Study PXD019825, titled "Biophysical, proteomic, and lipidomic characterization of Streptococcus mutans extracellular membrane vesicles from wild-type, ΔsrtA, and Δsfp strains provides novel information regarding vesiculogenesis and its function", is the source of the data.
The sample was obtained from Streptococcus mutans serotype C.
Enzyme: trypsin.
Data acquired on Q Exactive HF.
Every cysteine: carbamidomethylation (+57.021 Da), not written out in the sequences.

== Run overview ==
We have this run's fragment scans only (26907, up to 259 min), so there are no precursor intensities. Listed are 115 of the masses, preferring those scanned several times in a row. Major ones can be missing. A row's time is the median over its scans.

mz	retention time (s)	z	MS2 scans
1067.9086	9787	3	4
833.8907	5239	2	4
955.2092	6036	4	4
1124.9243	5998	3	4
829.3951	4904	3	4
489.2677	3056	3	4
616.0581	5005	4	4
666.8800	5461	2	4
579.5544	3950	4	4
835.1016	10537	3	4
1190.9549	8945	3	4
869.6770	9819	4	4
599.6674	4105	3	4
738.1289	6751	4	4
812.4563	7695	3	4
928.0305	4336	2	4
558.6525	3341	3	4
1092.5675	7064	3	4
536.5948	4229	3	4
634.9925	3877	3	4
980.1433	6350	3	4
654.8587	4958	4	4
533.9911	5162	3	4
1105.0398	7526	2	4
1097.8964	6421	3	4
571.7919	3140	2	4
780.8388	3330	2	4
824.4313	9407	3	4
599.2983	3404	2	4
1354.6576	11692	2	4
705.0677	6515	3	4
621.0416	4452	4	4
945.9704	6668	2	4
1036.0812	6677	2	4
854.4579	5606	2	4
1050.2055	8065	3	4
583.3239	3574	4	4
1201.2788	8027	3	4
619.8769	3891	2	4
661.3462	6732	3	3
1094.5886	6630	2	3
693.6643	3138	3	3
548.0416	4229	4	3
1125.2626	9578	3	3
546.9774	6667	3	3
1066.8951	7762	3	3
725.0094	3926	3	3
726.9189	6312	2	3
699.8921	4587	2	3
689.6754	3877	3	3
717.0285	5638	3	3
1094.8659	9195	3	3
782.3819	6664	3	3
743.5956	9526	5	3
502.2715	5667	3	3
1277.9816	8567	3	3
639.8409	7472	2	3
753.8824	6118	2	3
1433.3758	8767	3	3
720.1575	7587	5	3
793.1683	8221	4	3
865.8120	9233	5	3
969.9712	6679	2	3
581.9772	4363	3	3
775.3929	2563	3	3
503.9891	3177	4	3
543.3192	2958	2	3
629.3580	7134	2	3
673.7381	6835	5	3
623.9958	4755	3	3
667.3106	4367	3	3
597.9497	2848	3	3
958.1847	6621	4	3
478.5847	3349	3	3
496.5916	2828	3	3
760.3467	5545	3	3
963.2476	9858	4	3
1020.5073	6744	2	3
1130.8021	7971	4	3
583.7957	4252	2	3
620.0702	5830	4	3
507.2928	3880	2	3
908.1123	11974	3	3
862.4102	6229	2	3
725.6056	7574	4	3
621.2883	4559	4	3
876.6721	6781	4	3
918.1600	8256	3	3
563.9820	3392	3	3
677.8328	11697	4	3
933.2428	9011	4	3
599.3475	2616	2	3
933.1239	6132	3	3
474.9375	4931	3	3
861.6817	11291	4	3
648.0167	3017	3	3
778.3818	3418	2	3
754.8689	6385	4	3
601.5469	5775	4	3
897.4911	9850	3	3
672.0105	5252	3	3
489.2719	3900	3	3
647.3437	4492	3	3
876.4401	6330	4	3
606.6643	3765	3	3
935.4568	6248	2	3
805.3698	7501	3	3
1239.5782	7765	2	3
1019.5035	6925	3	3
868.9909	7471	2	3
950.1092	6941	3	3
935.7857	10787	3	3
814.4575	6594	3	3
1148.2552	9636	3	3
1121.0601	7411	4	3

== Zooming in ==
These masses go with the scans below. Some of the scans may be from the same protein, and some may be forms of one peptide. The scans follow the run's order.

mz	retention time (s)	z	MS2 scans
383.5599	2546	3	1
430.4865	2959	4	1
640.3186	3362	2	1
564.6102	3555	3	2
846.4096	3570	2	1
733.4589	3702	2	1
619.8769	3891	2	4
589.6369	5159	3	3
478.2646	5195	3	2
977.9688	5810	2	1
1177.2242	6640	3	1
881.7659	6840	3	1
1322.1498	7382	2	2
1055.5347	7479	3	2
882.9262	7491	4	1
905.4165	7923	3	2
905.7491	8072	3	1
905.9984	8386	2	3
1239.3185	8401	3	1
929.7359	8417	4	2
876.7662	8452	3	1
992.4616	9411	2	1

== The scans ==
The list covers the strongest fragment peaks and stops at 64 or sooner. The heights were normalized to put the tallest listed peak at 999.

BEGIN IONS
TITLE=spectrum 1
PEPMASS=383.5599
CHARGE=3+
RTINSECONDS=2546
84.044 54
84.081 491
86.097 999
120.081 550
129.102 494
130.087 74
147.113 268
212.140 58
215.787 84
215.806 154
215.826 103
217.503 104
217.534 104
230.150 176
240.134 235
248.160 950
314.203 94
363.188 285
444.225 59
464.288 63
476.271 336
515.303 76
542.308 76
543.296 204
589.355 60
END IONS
Fragment ions: y1+ = 147.11; y2+ = 248.16; y3+ = 363.19; y4+ = 476.27; y5+ = 589.36; y1-H2O+ = 129.10; y1-NH3+ = 130.09; y2-H2O+ = 230.15; b2-NH3+ = 240.13; b2-H2O++ = 120.08; b5-H2O+ = 542.31; b5-NH3+ = 543.30; immonium Q-NH3 = 84.04; immonium K-NH3 = 84.08; immonium L/I = 86.10
Top hit: QKVGFLLDTK (high)
Protein: Pyruvate kinase (pykF, Q8DTX7)

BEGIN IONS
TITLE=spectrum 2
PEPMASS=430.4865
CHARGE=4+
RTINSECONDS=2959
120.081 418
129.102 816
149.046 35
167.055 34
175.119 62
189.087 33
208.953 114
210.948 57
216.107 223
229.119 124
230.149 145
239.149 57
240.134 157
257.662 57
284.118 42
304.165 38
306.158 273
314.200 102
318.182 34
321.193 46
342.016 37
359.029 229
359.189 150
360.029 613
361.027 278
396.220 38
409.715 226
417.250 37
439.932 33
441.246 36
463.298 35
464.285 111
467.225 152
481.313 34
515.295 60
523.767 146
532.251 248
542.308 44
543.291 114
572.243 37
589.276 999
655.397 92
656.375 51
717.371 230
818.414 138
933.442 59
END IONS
Compared with scan 1, the neutral mass is about 570.26 Da heavier. Shifted by that mass: scan 1's y1+ to 717.37 (y6+ here), y2+ to 818.41 (y7+ here), y3+ to 933.44 (y8+ here).
Fragment ions: y1+ = 175.12; y2+ = 306.16; y4+ = 532.25; y5+ = 589.28; y6+ = 717.37; y6++ = 359.19; y7+ = 818.41; y7++ = 409.72; y8+ = 933.44; y8++ = 467.23; y9++ = 523.77; y5-NH3+ = 572.24; b2-H2O+ = 239.15; b2-NH3+ = 240.13; b2-H2O++ = 120.08; b4-NH3+ = 396.22; b5-H2O+ = 542.31; b5-NH3+ = 543.29; b6-H2O+ = 655.40; b6-NH3+ = 656.38; int(LD) = 229.12; int(TK) = 230.15; int(VGF) = 304.17; int(GFL) = 318.18; int(VGFL) = 417.25
Top hit: QKVGFLLDTKGPEMR (high)
Protein: Pyruvate kinase (pykF, Q8DTX7)

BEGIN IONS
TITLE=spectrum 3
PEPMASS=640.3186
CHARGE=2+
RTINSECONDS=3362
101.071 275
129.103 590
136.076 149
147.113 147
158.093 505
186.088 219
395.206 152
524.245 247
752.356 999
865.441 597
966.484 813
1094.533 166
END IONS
Fragment ions: y3+ = 395.21; y4+ = 524.25; y6+ = 752.36; y7+ = 865.44; y8+ = 966.48; y9+ = 1094.53; b2+ = 186.09; a2+ = 158.09; immonium Q = 101.07; immonium Y = 136.08
Top hit: NAQTLLN[Deamidated]EYGR (high)
Protein: Pyruvate kinase (pykF, Q8DTX7)

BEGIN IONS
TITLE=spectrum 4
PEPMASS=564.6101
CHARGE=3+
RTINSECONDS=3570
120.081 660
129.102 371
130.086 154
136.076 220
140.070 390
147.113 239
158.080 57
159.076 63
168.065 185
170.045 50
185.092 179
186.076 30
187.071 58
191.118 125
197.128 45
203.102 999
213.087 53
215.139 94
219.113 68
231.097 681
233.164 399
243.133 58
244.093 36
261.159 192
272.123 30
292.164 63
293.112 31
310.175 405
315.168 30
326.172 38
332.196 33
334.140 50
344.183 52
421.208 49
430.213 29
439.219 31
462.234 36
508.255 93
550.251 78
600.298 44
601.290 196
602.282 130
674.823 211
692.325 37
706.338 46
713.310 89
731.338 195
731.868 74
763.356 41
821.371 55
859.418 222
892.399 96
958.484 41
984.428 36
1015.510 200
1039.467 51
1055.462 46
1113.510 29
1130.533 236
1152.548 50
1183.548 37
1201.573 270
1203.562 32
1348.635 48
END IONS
Fragment ions: y1+ = 147.11; y2+ = 310.18; y3+ = 439.22; y4+ = 602.28; y6+ = 859.42; y6++ = 430.21; y7+ = 958.48; y8+ = 1015.51; y8++ = 508.26; y9+ = 1130.53; y10+ = 1201.57; y10++ = 601.29; y11+ = 1348.64; y11++ = 674.82; b2+ = 231.10; b3+ = 344.18; y1-H2O+ = 129.10; y1-NH3+ = 130.09; y2-H2O+ = 292.16; y3-H2O+ = 421.21; y5-H2O+ = 713.31; y9-NH3+ = 1113.51; b2-H2O+ = 213.09; b3-H2O+ = 326.17; a2+ = 203.10; int(AD-CO) = 159.08; int(AD) = 187.07; int(FA-CO) = 191.12; int(EL-CO) = 215.14; int(FA) = 219.11; int(LF-CO) = 233.16; int(EL) = 243.13; int(ADG) = 244.09; int(LF) = 261.16; int(DGV) = 272.12; int(EY) = 293.11; int(LFA) = 332.20; int(FAD) = 334.14; int(KEYE) = 550.25; immonium F = 120.08; immonium Y = 136.08
Top hit: TELFADGVKEYEYK (high)
Protein: Pyruvate kinase (pykF, Q8DTX7)

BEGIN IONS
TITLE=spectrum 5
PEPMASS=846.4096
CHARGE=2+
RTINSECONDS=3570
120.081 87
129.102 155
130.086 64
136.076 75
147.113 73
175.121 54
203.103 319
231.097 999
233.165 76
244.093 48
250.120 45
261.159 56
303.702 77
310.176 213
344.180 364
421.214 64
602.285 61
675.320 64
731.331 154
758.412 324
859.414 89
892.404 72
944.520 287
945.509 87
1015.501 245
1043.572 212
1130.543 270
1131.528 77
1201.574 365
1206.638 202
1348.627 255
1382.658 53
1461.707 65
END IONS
The same neutral mass as scan 4, in a different charge state and at about the same time. Shared peaks include scan 4's y1+, y2+, y4+, y6+, y8+, y9+, y10+ and y11+.
Fragment ions: y1+ = 147.11; y2+ = 310.18; y4+ = 602.29; y5+ = 731.33; y6+ = 859.41; y8+ = 1015.50; y9+ = 1130.54; y10+ = 1201.57; y11+ = 1348.63; y12+ = 1461.71; b2+ = 231.10; b3+ = 344.18; b12+ = 1382.66; y1-H2O+ = 129.10; y1-NH3+ = 130.09; y3-H2O+ = 421.21; a2+ = 203.10; int(LF-CO) = 233.17; int(ADG) = 244.09; int(LF) = 261.16; immonium F = 120.08; immonium Y = 136.08
Top hit: TELFADGVKEYEYK (high)
Protein: Pyruvate kinase (pykF, Q8DTX7)

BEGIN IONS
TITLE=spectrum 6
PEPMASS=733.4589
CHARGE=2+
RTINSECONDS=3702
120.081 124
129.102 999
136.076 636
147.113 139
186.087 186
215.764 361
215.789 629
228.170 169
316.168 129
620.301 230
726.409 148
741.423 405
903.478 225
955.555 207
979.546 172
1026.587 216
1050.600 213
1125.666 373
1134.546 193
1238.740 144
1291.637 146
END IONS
Fragment ions: y7+ = 741.42; y9+ = 955.56; y10+ = 1026.59; y11+ = 1125.67; y12+ = 1238.74; b2+ = 228.17
Top hit: VKIVATLGPAVEIR (fairly high)
Protein: Pyruvate kinase (pykF, Q8DTX7)

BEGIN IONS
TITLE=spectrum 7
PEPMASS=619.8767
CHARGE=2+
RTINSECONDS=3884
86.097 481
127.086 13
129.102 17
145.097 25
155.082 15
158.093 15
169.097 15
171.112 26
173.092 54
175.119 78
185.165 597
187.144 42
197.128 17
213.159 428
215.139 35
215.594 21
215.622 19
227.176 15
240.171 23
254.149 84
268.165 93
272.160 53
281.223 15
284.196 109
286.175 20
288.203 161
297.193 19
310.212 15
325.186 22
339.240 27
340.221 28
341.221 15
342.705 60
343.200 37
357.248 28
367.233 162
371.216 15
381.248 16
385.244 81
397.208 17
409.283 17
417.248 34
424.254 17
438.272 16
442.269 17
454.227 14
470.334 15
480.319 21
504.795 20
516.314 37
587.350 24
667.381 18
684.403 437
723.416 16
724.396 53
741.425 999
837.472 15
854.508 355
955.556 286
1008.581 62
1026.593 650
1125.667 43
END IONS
Relative to scan 6, the neutral mass is about 227.16 Da lighter. Recurring here: that scan's y7+, y9+, y10+ and y11+.
Fragment ions: y1+ = 175.12; y2+ = 288.20; y3+ = 417.25; y4+ = 516.31; y5+ = 587.35; y6+ = 684.40; y6++ = 342.71; y7+ = 741.43; y7++ = 371.22; y8+ = 854.51; y9+ = 955.56; y10+ = 1026.59; y11+ = 1125.67; b2+ = 213.16; b3+ = 284.20; b4+ = 385.24; y1-NH3+ = 158.09; y6-NH3+ = 667.38; y7-H2O+ = 723.42; y7-NH3+ = 724.40; y10-H2O+ = 1008.58; y10-H2O++ = 504.80; b4-H2O+ = 367.23; b5-H2O+ = 480.32; a2+ = 185.17; a4+ = 357.25; int(GP-CO) = 127.09; int(AT-CO) = 145.10; int(GP) = 155.08; int(PA) = 169.10; int(VA) = 171.11; int(AT) = 173.09; int(TL-CO) = 187.14; int(TL-H2O) = 197.13; int(TL) = 215.14; int(VAT-H2O) = 254.15; int(LGP) = 268.17; int(VAT) = 272.16; int(ATL) = 286.18; int(GPAV) = 325.19; int(ATLG) = 343.20; int(PAVE) = 397.21; immonium L/I = 86.10
Top hit: IVATLGPAVEIR (high)
Protein: Pyruvate kinase (pykF, Q8DTX7)

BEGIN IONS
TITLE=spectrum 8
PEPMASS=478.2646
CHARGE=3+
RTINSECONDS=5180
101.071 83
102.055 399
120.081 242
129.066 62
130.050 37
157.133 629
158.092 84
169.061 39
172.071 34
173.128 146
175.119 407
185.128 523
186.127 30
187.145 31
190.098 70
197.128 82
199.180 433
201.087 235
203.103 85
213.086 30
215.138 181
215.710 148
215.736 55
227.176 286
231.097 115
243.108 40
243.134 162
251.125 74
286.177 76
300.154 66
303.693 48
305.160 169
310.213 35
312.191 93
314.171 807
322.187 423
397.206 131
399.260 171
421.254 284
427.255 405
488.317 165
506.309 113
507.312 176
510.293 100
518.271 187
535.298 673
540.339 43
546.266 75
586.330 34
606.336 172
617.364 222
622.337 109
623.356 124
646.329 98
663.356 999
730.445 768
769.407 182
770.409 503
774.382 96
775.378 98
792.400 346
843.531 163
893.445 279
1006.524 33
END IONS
Fragment ions: y1+ = 175.12; y2+ = 322.19; y3+ = 421.25; y4+ = 535.30; y5+ = 606.34; y6+ = 663.36; y7+ = 792.40; y8+ = 893.45; y9+ = 1006.52; b2+ = 185.13; b3+ = 314.17; b4+ = 427.26; b5+ = 540.34; y1-NH3+ = 158.09; y2-NH3+ = 305.16; y4-NH3+ = 518.27; y6-NH3+ = 646.33; y7-H2O+ = 774.38; y7-NH3+ = 775.38; a2+ = 157.13; a3+ = 286.18; a4+ = 399.26; int(GA-CO) = 101.07; int(GA) = 129.07; int(IT-CO) = 187.15; int(IT-H2O) = 197.13; int(LI-CO) = 199.18; int(AE) = 201.09; int(TE-CO) = 203.10; int(TE-H2O) = 213.09; int(IT) = 215.14; int(LI) = 227.18; int(TE) = 231.10; int(GAN) = 243.11; int(EL) = 243.13; immonium E = 102.06; immonium F = 120.08
Top hit: IAELITEGANVFR (high)
Protein: Pyruvate kinase (pykF, Q8DTX7)

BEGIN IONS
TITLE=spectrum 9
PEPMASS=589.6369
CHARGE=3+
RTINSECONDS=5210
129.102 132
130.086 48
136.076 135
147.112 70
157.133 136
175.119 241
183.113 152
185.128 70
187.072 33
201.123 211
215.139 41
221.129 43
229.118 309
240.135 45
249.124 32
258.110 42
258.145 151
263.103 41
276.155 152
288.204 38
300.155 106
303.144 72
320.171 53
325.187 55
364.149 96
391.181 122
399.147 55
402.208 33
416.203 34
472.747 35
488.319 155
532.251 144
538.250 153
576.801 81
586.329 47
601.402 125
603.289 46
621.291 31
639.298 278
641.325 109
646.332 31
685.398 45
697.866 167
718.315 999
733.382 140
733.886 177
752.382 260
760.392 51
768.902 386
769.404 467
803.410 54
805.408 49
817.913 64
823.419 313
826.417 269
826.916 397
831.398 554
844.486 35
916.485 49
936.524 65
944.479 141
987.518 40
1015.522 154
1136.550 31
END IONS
Fragment ions: y1+ = 147.11; y2+ = 276.16; y3+ = 391.18; y4+ = 538.25; y5+ = 639.30; y6+ = 752.38; y7+ = 823.42; b2+ = 320.17; b4+ = 532.25; b5+ = 603.29; b6+ = 718.32; b7+ = 831.40; b7++ = 416.20; b8+ = 944.48; b8++ = 472.75; b9+ = 1015.52; y1-H2O+ = 129.10; y1-NH3+ = 130.09; y2-H2O+ = 258.15; y5-H2O+ = 621.29; y7-H2O+ = 805.41; b2-NH3+ = 303.14; a8+ = 916.49; a9+ = 987.52; int(LA-CO) = 157.13; int(LA) = 185.13; int(DA) = 187.07; int(DI-CO) = 201.12; int(LT) = 215.14; int(TF-CO) = 221.13; int(DI) = 229.12; int(TF) = 249.12; int(FD) = 263.10; int(ADI) = 300.16; int(TFD) = 364.15; immonium Y = 136.08
Top hit: YRPDADILALTFDEK (high)
Protein: Pyruvate kinase (pykF, Q8DTX7)

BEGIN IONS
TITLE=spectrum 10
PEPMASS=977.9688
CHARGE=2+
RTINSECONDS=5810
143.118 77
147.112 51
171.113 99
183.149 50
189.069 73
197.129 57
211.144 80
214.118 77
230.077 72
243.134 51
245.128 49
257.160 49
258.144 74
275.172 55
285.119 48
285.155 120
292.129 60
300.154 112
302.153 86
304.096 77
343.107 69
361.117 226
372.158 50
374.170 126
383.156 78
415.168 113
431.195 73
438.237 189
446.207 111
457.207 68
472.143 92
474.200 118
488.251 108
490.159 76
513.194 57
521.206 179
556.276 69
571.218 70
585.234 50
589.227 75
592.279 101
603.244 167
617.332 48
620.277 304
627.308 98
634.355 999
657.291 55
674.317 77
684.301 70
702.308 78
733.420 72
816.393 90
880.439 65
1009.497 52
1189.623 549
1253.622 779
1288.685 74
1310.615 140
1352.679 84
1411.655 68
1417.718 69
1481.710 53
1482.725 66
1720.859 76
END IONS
Fragment ions: y1+ = 147.11; y2+ = 275.17; y3+ = 438.24; y5+ = 634.36; y6+ = 733.42; y8+ = 1009.50; y10+ = 1253.62; y10++ = 627.31; y11+ = 1352.68; y12+ = 1481.71; b3+ = 304.10; b4+ = 361.12; b5+ = 474.20; b6+ = 603.24; b7+ = 702.31; y2-H2O+ = 257.16; y2-NH3+ = 258.14; y5-NH3+ = 617.33; y10-CH4SO+ = 1189.62; y11-CH4SO+ = 1288.69; b4-H2O+ = 343.11; b6-H2O+ = 585.23; b7-H2O+ = 684.30; a5+ = 446.21; a7+ = 674.32; int(GI-CO) = 143.12; int(GI) = 171.11; int(MG) = 189.07; int(VP) = 197.13; int(IE) = 243.13; int(PF) = 245.13; int(YQ) = 292.13; int(GIE) = 300.15; int(MGI) = 302.15; int(PFE) = 374.17; int(MGIE) = 431.20; int(PVYQ) = 488.25; int(PFEM[Oxidation]) = 521.21; int(PFEM[Oxidation]V) = 620.28; y12+ iso1 = 1482.73
Top hit: GDMGIEVPFEM[Oxidation]VPVYQK (high)
Protein: Pyruvate kinase (pykF, Q8DTX7)

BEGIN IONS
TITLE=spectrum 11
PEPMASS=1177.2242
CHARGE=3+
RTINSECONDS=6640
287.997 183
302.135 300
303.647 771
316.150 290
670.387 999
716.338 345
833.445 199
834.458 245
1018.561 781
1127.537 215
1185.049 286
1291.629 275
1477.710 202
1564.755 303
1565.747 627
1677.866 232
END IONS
Fragment ions: y6+ = 670.39; y7+ = 833.45; y9+ = 1018.56; y14+ = 1477.71; y15+ = 1564.76; y16+ = 1677.87; y22++ = 1127.54; y23++ = 1185.05; b3+ = 316.15; int(VSD) = 302.14
Top hit: SEVSDVFNAVIDGTDATMLSGESAN[Deamidated]GKYPVEAVR (fairly high)
Protein: Pyruvate kinase (pykF, Q8DTX7)

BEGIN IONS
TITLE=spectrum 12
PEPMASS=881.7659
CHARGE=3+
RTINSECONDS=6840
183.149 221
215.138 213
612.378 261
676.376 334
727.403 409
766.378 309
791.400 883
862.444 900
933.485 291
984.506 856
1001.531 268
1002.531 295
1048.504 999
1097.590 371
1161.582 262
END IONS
Fragment ions: y6+ = 676.38; y7+ = 791.40; y8+ = 862.44; y9+ = 933.49; y10+ = 1048.50; y11+ = 1161.58; y6-CH4SO+ = 612.38; y7-CH4SO+ = 727.40; y10-CH4SO+ = 984.51; y11-CH4SO+ = 1097.59; b7-NH3+ = 766.38; a2+ = 215.14
Top hit: IENQQGIDNIDEIIDAADGIM[Oxidation]IAR (fairly high)
Protein: Pyruvate kinase (pykF, Q8DTX7)

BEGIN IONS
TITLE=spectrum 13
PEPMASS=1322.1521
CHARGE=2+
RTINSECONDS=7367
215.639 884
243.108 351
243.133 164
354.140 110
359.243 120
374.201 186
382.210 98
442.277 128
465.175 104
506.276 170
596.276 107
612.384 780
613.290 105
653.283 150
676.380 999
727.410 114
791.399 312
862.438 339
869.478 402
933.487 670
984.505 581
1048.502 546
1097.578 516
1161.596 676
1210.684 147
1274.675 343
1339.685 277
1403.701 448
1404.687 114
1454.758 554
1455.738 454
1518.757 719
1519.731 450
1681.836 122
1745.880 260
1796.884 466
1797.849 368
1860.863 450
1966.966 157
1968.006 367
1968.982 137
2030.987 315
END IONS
Same neutral mass as scan 12, at another charge, but 9 min later. Recurring here: scan 12's y6+, y7+, y8+, y9+, y10+ and y11+.
Fragment ions: y3+ = 359.24; y4+ = 506.28; y6+ = 676.38; y7+ = 791.40; y8+ = 862.44; y9+ = 933.49; y10+ = 1048.50; y11+ = 1161.60; y12+ = 1274.68; y13+ = 1403.70; y14+ = 1518.76; y16+ = 1745.88; y19+ = 2030.99; b2+ = 243.13; b5+ = 613.29; y4-CH4SO+ = 442.28; y6-CH4SO+ = 612.38; y7-CH4SO+ = 727.41; y9-CH4SO+ = 869.48; y10-CH4SO+ = 984.51; y12-CH4SO+ = 1210.68; b5-NH3+ = 596.28; b6-NH3+ = 653.28; int(NQ) = 243.11
Top hit: IENQQGIDNIDEIIDAADGIM[Oxidation]IAR (high)
Protein: Pyruvate kinase (pykF, Q8DTX7)

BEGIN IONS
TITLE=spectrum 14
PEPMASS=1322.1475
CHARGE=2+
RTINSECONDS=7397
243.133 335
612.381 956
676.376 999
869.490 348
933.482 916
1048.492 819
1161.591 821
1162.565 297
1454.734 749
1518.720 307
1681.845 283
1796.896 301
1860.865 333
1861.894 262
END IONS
Same neutral mass as scan 12, at another charge, but 9 min later. Shared peaks include scan 12's y6+, y9+, y10+ and y11+.
Fragment ions: y6+ = 676.38; y9+ = 933.48; y10+ = 1048.49; y11+ = 1161.59; y14+ = 1518.72; y17+ = 1860.87; b2+ = 243.13; y6-CH4SO+ = 612.38; y14-CH4SO+ = 1454.73; y17-CH4SO+ = 1796.90
Top hit: IENQQGIDNIDEIIDAADGIM[Oxidation]IAR (fairly high)
Protein: Pyruvate kinase (pykF, Q8DTX7)

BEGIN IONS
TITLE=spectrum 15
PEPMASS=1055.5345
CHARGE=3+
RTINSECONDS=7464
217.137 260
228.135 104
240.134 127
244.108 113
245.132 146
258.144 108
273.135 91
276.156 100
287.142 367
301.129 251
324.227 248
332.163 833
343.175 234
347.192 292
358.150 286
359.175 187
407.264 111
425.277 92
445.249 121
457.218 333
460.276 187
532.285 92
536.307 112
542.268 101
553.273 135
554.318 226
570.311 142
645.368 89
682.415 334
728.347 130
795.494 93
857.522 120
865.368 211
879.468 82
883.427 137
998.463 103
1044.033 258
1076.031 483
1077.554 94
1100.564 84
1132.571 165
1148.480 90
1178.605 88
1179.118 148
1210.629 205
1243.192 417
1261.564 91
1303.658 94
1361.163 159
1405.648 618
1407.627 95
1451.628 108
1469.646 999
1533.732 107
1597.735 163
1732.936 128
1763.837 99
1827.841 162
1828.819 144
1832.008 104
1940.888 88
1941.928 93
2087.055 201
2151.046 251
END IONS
Fragment ions: y2+ = 276.16; y3+ = 347.19; y4+ = 460.28; y7+ = 883.43; y8+ = 998.46; y13+ = 1469.65; y14+ = 1597.74; y16+ = 1827.84; y19+ = 2151.05; y19++ = 1076.03; y20++ = 1132.57; y22++ = 1210.63; y23++ = 1303.66; b3+ = 332.16; b4+ = 445.25; y2-H2O+ = 258.14; y13-CH4SO+ = 1405.65; y13-H2O+ = 1451.63; y16-CH4SO+ = 1763.84; y19-CH4SO+ = 2087.06; y19-CH4SO++ = 1044.03; b5-NH3+ = 542.27; b6-NH3+ = 728.35; int(IPI) = 324.23; int(WGV) = 343.18; int(NWG) = 358.15; int(MIN) = 359.18; int(PILT) = 425.28; int(NWGV) = 457.22; int(PILTE) = 554.32; int(PILTEK) = 682.42
Top hit: SLMINWGVIPILTEKPASTDDM[Oxidation]FEIAEK (high)
Protein: Pyruvate kinase (pykF, Q8DTX7)
Likely co-fragmented peptide: SHPDEVEAPEGITFEVPTATAIVVNGINKEVVGQTAAYIR, 4+, precursor 1056.30. Ions: b8+ = 865.37; y8+ = 879.47; b11+ = 1148.48; b12+ = 1261.56; y16+ = 1732.94; y17+ = 1832.01

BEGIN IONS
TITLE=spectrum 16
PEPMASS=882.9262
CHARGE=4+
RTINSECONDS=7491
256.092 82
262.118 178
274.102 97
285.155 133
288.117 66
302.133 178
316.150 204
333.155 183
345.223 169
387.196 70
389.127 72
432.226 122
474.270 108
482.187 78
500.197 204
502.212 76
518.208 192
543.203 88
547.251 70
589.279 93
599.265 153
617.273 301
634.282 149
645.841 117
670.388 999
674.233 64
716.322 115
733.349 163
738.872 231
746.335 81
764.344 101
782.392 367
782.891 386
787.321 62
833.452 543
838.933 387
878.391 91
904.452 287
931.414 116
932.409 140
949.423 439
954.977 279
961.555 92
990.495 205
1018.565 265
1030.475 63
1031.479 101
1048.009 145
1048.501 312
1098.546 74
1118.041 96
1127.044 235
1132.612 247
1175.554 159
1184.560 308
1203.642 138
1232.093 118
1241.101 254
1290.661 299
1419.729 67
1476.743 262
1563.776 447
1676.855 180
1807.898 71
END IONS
Relative to scan 11, this peptide measures about 0.98 Da lighter. The peaks in common include scan 11's b3+, y6+, y7+ and y9+. Shifted by that mass, divided by the ion's charge: scan 11's y14+ to 1476.74, y15+ to 1563.78, y16+ to 1676.86, y22++ to 1127.04, y23++ to 1184.56.
Fragment ions: y3+ = 345.22; y4+ = 474.27; y6+ = 670.39; y7+ = 833.45; y8+ = 961.56; y9+ = 1018.57; y10+ = 1132.61; y11+ = 1203.64; y12++ = 645.84; y13+ = 1419.73; y14+ = 1476.74; y14++ = 738.87; y15+ = 1563.78; y15++ = 782.39; y16+ = 1676.86; y16++ = 838.93; y17+ = 1807.90; y17++ = 904.45; y18++ = 954.98; y19++ = 990.50; y20++ = 1048.01; y21++ = 1098.55; y22++ = 1127.04; y23++ = 1184.56; y24++ = 1241.10; b3+ = 316.15; b5+ = 518.21; b6+ = 617.27; b7+ = 764.34; b8+ = 878.39; b9+ = 949.42; b10+ = 1048.50; y22-H2O++ = 1118.04; y23-H2O++ = 1175.55; y24-H2O++ = 1232.09; b5-H2O+ = 500.20; b6-H2O+ = 599.27; b7-H2O+ = 746.34; b9-H2O+ = 931.41; b9-NH3+ = 932.41; b10-H2O+ = 1030.48; b10-NH3+ = 1031.48; a6+ = 589.28; int(DGT-H2O) = 256.09; int(FN) = 262.12; int(DGT) = 274.10; int(NAV) = 285.16; int(TDA) = 288.12; int(VSD) = 302.13; int(FNA) = 333.16; int(DGTD) = 389.13; int(VFNA) = 432.23; y15++ iso1 = 782.89
Top hit: SEVSDVFNAVIDGTDATMLSGESANGKYPVEAVR (high)
Protein: Pyruvate kinase (pykF, Q8DTX7)

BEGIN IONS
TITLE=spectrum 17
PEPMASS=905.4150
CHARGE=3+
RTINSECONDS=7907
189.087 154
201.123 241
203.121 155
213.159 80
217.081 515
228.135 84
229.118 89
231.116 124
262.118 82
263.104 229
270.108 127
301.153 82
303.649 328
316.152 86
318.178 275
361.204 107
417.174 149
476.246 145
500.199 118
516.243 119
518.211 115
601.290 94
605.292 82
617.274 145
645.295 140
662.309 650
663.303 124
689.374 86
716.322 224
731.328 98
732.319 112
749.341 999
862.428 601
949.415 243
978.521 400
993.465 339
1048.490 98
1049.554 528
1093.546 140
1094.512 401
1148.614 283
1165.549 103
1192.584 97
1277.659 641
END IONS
Against scan 16, this peptide measures about 814.45 Da lighter. Recurring here: that scan's b3+, b5+, b6+, b9+ and b10+. Moved by the same mass: scan 16's y13+ to 605.29 (y6+ here), y15+ to 749.34 (y8+ here), y17+ to 993.47 (y10+ here).
Fragment ions: y3+ = 318.18; y5+ = 476.25; y6+ = 605.29; y7+ = 662.31; y8+ = 749.34; y9+ = 862.43; y10+ = 993.47; y11+ = 1094.51; y12+ = 1165.55; b2+ = 217.08; b3+ = 316.15; b5+ = 518.21; b6+ = 617.27; b9+ = 949.42; b10+ = 1048.49; y3-NH3+ = 301.15; y8-H2O+ = 731.33; y8-NH3+ = 732.32; b5-H2O+ = 500.20; a2+ = 189.09; int(LS) = 201.12; int(VI) = 213.16; int(EV) = 229.12; int(FN) = 262.12
Top hit: SEVSDVFNAVIDGTDATMLSGESANGK (fairly high)
Protein: Pyruvate kinase (pykF, Q8DTX7)

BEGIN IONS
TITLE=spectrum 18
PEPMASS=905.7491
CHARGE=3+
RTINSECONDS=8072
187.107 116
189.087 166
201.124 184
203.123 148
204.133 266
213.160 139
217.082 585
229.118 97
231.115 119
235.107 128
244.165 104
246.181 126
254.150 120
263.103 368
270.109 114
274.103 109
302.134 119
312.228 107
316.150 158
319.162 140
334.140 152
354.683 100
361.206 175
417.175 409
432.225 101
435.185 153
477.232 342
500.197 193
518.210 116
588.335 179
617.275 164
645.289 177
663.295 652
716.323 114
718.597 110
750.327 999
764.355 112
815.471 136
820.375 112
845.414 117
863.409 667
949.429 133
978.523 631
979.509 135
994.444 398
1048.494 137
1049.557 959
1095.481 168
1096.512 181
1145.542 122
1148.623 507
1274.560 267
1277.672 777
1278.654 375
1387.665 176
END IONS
Compared with scan 17, the neutral mass is about 1.00 Da heavier. Recurring here: scan 17's b2+, b3+, b5+, b6+, b9+ and b10+. Shifted by that mass: scan 17's y7+ to 663.30, y8+ to 750.33.
Fragment ions: y2+ = 204.13; y3+ = 319.16; y5+ = 477.23; y7+ = 663.30; y8+ = 750.33; y9+ = 863.41; y10+ = 994.44; b2+ = 217.08; b3+ = 316.15; b5+ = 518.21; b6+ = 617.28; b7+ = 764.36; b9+ = 949.43; b10+ = 1048.49; y2-NH3+ = 187.11; y3-NH3+ = 302.13; y7-H2O+ = 645.29; b5-H2O+ = 500.20; a2+ = 189.09; int(LS) = 201.12; int(VI) = 213.16; int(EV) = 229.12; int(DGT) = 274.10; int(VFNA) = 432.23
Top hit: SEVSDVFNAVIDGTDATMLSGESAN[Deamidated]GK (high)
Protein: Pyruvate kinase (pykF, Q8DTX7)

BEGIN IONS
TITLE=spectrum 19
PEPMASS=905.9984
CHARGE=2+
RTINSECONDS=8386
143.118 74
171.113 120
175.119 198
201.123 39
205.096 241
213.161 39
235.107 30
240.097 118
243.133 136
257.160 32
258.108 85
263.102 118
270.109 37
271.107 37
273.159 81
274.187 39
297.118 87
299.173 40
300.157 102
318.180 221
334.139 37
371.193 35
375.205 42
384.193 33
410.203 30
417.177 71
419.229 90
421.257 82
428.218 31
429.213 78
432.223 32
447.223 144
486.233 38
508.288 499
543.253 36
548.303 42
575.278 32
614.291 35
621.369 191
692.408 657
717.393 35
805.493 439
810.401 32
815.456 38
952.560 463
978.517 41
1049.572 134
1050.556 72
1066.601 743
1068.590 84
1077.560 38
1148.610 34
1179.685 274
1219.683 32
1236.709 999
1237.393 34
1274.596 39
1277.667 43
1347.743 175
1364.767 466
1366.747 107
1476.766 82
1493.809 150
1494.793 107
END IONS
Fragment ions: y1+ = 175.12; y2+ = 274.19; y3+ = 421.26; y4+ = 508.29; y5+ = 621.37; y6+ = 692.41; y7+ = 805.49; y8+ = 952.56; y9+ = 1066.60; y10+ = 1179.69; y11+ = 1236.71; y12+ = 1364.77; y13+ = 1493.81; b2+ = 205.10; b3+ = 318.18; b4+ = 447.22; b5+ = 575.28; y2-NH3+ = 257.16; y9-NH3+ = 1049.57; y11-NH3+ = 1219.68; y12-NH3+ = 1347.74; b4-H2O+ = 429.21; b6-H2O+ = 614.29; a4+ = 419.23; int(GL-CO) = 143.12; int(GL) = 171.11; int(IS) = 201.12; int(SF) = 235.11; int(EQ-H2O) = 240.10; int(LE) = 243.13; int(EQ) = 258.11; int(QGL) = 299.17; int(GLE) = 300.16; int(LEQ) = 371.19; int(LNF) = 375.21; int(GLNF) = 432.22
Top hit: FGLEQGLNFIAISFVR (high)
Protein: Pyruvate kinase (pykF, Q8DTX7)

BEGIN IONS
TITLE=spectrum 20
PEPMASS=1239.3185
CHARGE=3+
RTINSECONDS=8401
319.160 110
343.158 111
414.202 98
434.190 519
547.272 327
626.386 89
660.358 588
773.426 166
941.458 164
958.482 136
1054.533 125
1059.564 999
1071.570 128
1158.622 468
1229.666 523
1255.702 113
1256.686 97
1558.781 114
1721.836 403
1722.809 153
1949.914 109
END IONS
Fragment ions: y3+ = 319.16; y4+ = 434.19; y5+ = 547.27; y6+ = 660.36; y7+ = 773.43; y10+ = 1059.56; y11+ = 1158.62; y12+ = 1229.67; y15+ = 1558.78; y16+ = 1721.84; b9+ = 958.48; b10+ = 1071.57; b12+ = 1255.70; b9-NH3+ = 941.46; b10-NH3+ = 1054.53; int(GGLD) = 343.16
Top hit: QGIESTKDVIALNVAGGLDIYDDVAVGQTILIDDGK (fairly high)
Protein: Pyruvate kinase (pykF, Q8DTX7)

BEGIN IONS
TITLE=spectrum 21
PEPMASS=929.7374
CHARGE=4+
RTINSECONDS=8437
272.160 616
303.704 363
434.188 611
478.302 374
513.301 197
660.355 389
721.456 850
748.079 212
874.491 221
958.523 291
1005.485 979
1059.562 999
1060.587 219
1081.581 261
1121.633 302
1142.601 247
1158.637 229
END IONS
The same neutral mass as scan 20, in a different charge state. Recurring here: scan 20's y4+, y6+, y10+ and y11+.
Fragment ions: y4+ = 434.19; y6+ = 660.36; y8+ = 874.49; y10+ = 1059.56; y11+ = 1158.64; b11+ = 1142.60
Top hit: QGIESTKDVIALNVAGGLDIYDDVAVGQTILIDDGK (low)
Protein: Pyruvate kinase (pykF, Q8DTX7), if the peptide is right

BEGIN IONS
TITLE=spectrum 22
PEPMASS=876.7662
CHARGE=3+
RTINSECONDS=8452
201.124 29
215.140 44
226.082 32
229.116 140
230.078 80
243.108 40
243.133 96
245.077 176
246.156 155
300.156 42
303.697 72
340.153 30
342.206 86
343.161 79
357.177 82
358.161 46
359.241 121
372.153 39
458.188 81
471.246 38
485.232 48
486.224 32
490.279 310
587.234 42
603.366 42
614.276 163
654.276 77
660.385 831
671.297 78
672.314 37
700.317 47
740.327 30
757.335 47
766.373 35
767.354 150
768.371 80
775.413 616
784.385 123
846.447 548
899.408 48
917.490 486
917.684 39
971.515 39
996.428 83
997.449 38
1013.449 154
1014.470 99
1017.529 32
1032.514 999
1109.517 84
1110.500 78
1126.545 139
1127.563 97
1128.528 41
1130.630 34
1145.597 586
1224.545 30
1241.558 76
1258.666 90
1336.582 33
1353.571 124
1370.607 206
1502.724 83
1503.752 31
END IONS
Fragment ions: y2+ = 246.16; y3+ = 359.24; y4+ = 490.28; y5+ = 603.37; y6+ = 660.39; y7+ = 775.41; y8+ = 846.45; y9+ = 917.49; y10+ = 1032.51; y11+ = 1145.60; y12+ = 1258.67; b2+ = 243.13; b3+ = 358.16; b4+ = 486.22; b5+ = 614.28; b6+ = 671.30; b7+ = 784.39; b8+ = 899.41; b9+ = 1013.45; b10+ = 1126.55; b11+ = 1241.56; b12+ = 1370.61; y21-NH3++ = 1127.56; b3-H2O+ = 340.15; b6-NH3+ = 654.28; b7-H2O+ = 766.37; b7-NH3+ = 767.35; b9-NH3+ = 996.43; b10-NH3+ = 1109.52; b11-NH3+ = 1224.55; b12-NH3+ = 1353.57; a2+ = 215.14; int(ID-CO) = 201.12; int(ID) = 229.12; int(DN) = 230.08; int(EN[Deamidated]) = 245.08; int(IDA) = 300.16; int(IDN) = 343.16; int(ADGI) = 357.18; int(N[Deamidated]QQ) = 372.15; int(DNID) = 458.19; int(IDEI) = 471.25
Top hit: IEN[Deamidated]QQGIDNIDEIIDAADGIMIAR (low); or IENQQ[Deamidated]GIDNIDEIIDAADGIMIAR (very low); or IENQ[Deamidated]QGIDNIDEIIDAADGIMIAR (very low)
The peaks do not settle the modification site.
Protein: Pyruvate kinase (pykF, Q8DTX7)

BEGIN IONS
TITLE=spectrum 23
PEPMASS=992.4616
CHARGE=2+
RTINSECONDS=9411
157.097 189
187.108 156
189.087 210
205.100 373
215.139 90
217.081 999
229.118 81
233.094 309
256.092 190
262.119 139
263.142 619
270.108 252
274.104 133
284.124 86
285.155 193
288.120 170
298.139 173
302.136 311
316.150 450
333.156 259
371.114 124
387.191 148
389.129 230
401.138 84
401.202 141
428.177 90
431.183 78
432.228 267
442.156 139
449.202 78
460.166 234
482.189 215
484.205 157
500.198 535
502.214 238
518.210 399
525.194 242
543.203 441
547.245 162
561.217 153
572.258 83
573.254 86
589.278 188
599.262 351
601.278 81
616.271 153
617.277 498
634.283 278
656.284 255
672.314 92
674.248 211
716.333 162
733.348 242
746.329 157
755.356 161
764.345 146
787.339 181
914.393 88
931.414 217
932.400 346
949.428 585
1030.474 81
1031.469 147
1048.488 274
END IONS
Compared with scan 17, the neutral mass is about 730.31 Da lighter. The peaks in common include that scan's b2+, b3+, b5+, b6+, b9+ and b10+. Shifted by that mass: scan 17's y10+ to 263.14 (y2+ here).
Fragment ions: y2+ = 263.14; b2+ = 217.08; b3+ = 316.15; b5+ = 518.21; b6+ = 617.28; b7+ = 764.35; b9+ = 949.43; b10+ = 1048.49; b3-H2O+ = 298.14; b5-H2O+ = 500.20; b6-H2O+ = 599.26; b7-H2O+ = 746.33; b9-H2O+ = 931.41; b9-NH3+ = 932.40; b10-H2O+ = 1030.47; b10-NH3+ = 1031.47; a2+ = 189.09; a6+ = 589.28; int(VS) = 187.11; int(TM-CO) = 205.10; int(EV) = 229.12; int(TM) = 233.09; int(DGT-H2O) = 256.09; int(FN) = 262.12; int(TDA-H2O) = 270.11; int(DGT) = 274.10; int(VSD-H2O) = 284.12; int(NAV) = 285.16; int(TDA) = 288.12; int(VSD) = 302.14; int(FNA) = 333.16; int(DGTD) = 389.13; int(VSDV) = 401.20; int(SDVF) = 449.20
Top hit: SEVSDVFNAVIDGTDATML (fairly high)
Protein: Pyruvate kinase (pykF, Q8DTX7)

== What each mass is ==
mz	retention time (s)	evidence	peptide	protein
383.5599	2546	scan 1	QKVGFLLDTK	pykF
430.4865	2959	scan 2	QKVGFLLDTKGPEMR	pykF
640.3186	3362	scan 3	NAQTLLN[Deamidated]EYGR	pykF
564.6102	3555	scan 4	TELFADGVKEYEYK	pykF
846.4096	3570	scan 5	TELFADGVKEYEYK	pykF
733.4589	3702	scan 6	VKIVATLGPAVEIR	pykF
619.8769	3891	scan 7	IVATLGPAVEIR	pykF
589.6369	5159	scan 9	YRPDADILALTFDEK	pykF
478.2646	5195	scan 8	IAELITEGANVFR	pykF
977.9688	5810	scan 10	GDMGIEVPFEM[Oxidation]VPVYQK	pykF
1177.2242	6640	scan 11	SEVSDVFNAVIDGTDATMLSGESAN[Deamidated]GKYPVEAVR	pykF
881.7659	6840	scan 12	IENQQGIDNIDEIIDAADGIM[Oxidation]IAR	pykF
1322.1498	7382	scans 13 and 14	IENQQGIDNIDEIIDAADGIM[Oxidation]IAR	pykF
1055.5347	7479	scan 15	SLMINWGVIPILTEKPASTDDM[Oxidation]FEIAEK	pykF
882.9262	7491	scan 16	SEVSDVFNAVIDGTDATMLSGESANGKYPVEAVR	pykF
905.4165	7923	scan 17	SEVSDVFNAVIDGTDATMLSGESANGK	pykF
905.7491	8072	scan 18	SEVSDVFNAVIDGTDATMLSGESAN[Deamidated]GK	pykF
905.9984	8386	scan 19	FGLEQGLNFIAISFVR	pykF
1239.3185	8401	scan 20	QGIESTKDVIALNVAGGLDIYDDVAVGQTILIDDGK	pykF
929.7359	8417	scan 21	QGIESTKDVIALNVAGGLDIYDDVAVGQTILIDDGK (uncertain)	pykF, if the peptide is right
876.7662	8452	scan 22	IEN[Deamidated]QQGIDNIDEIIDAADGIMIAR (site uncertain)	pykF
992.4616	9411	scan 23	SEVSDVFNAVIDGTDATML	pykF

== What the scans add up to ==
- Scans 1, 2, 3, 4, 5, 6, 7, 8, 9, 10, 11, 12, 13, 14, 15, 16, 17, 18, 19, 20, 22 and 23: 16 peptides of Pyruvate kinase (pykF, Q8DTX7). These scans cover residues 5-18, 42-54, 81-109, 120-155, 208-223, 249-289, 321-354, 362-372, 419-433 and 437-464 of its 500 residues. Scan 21 may belong here too.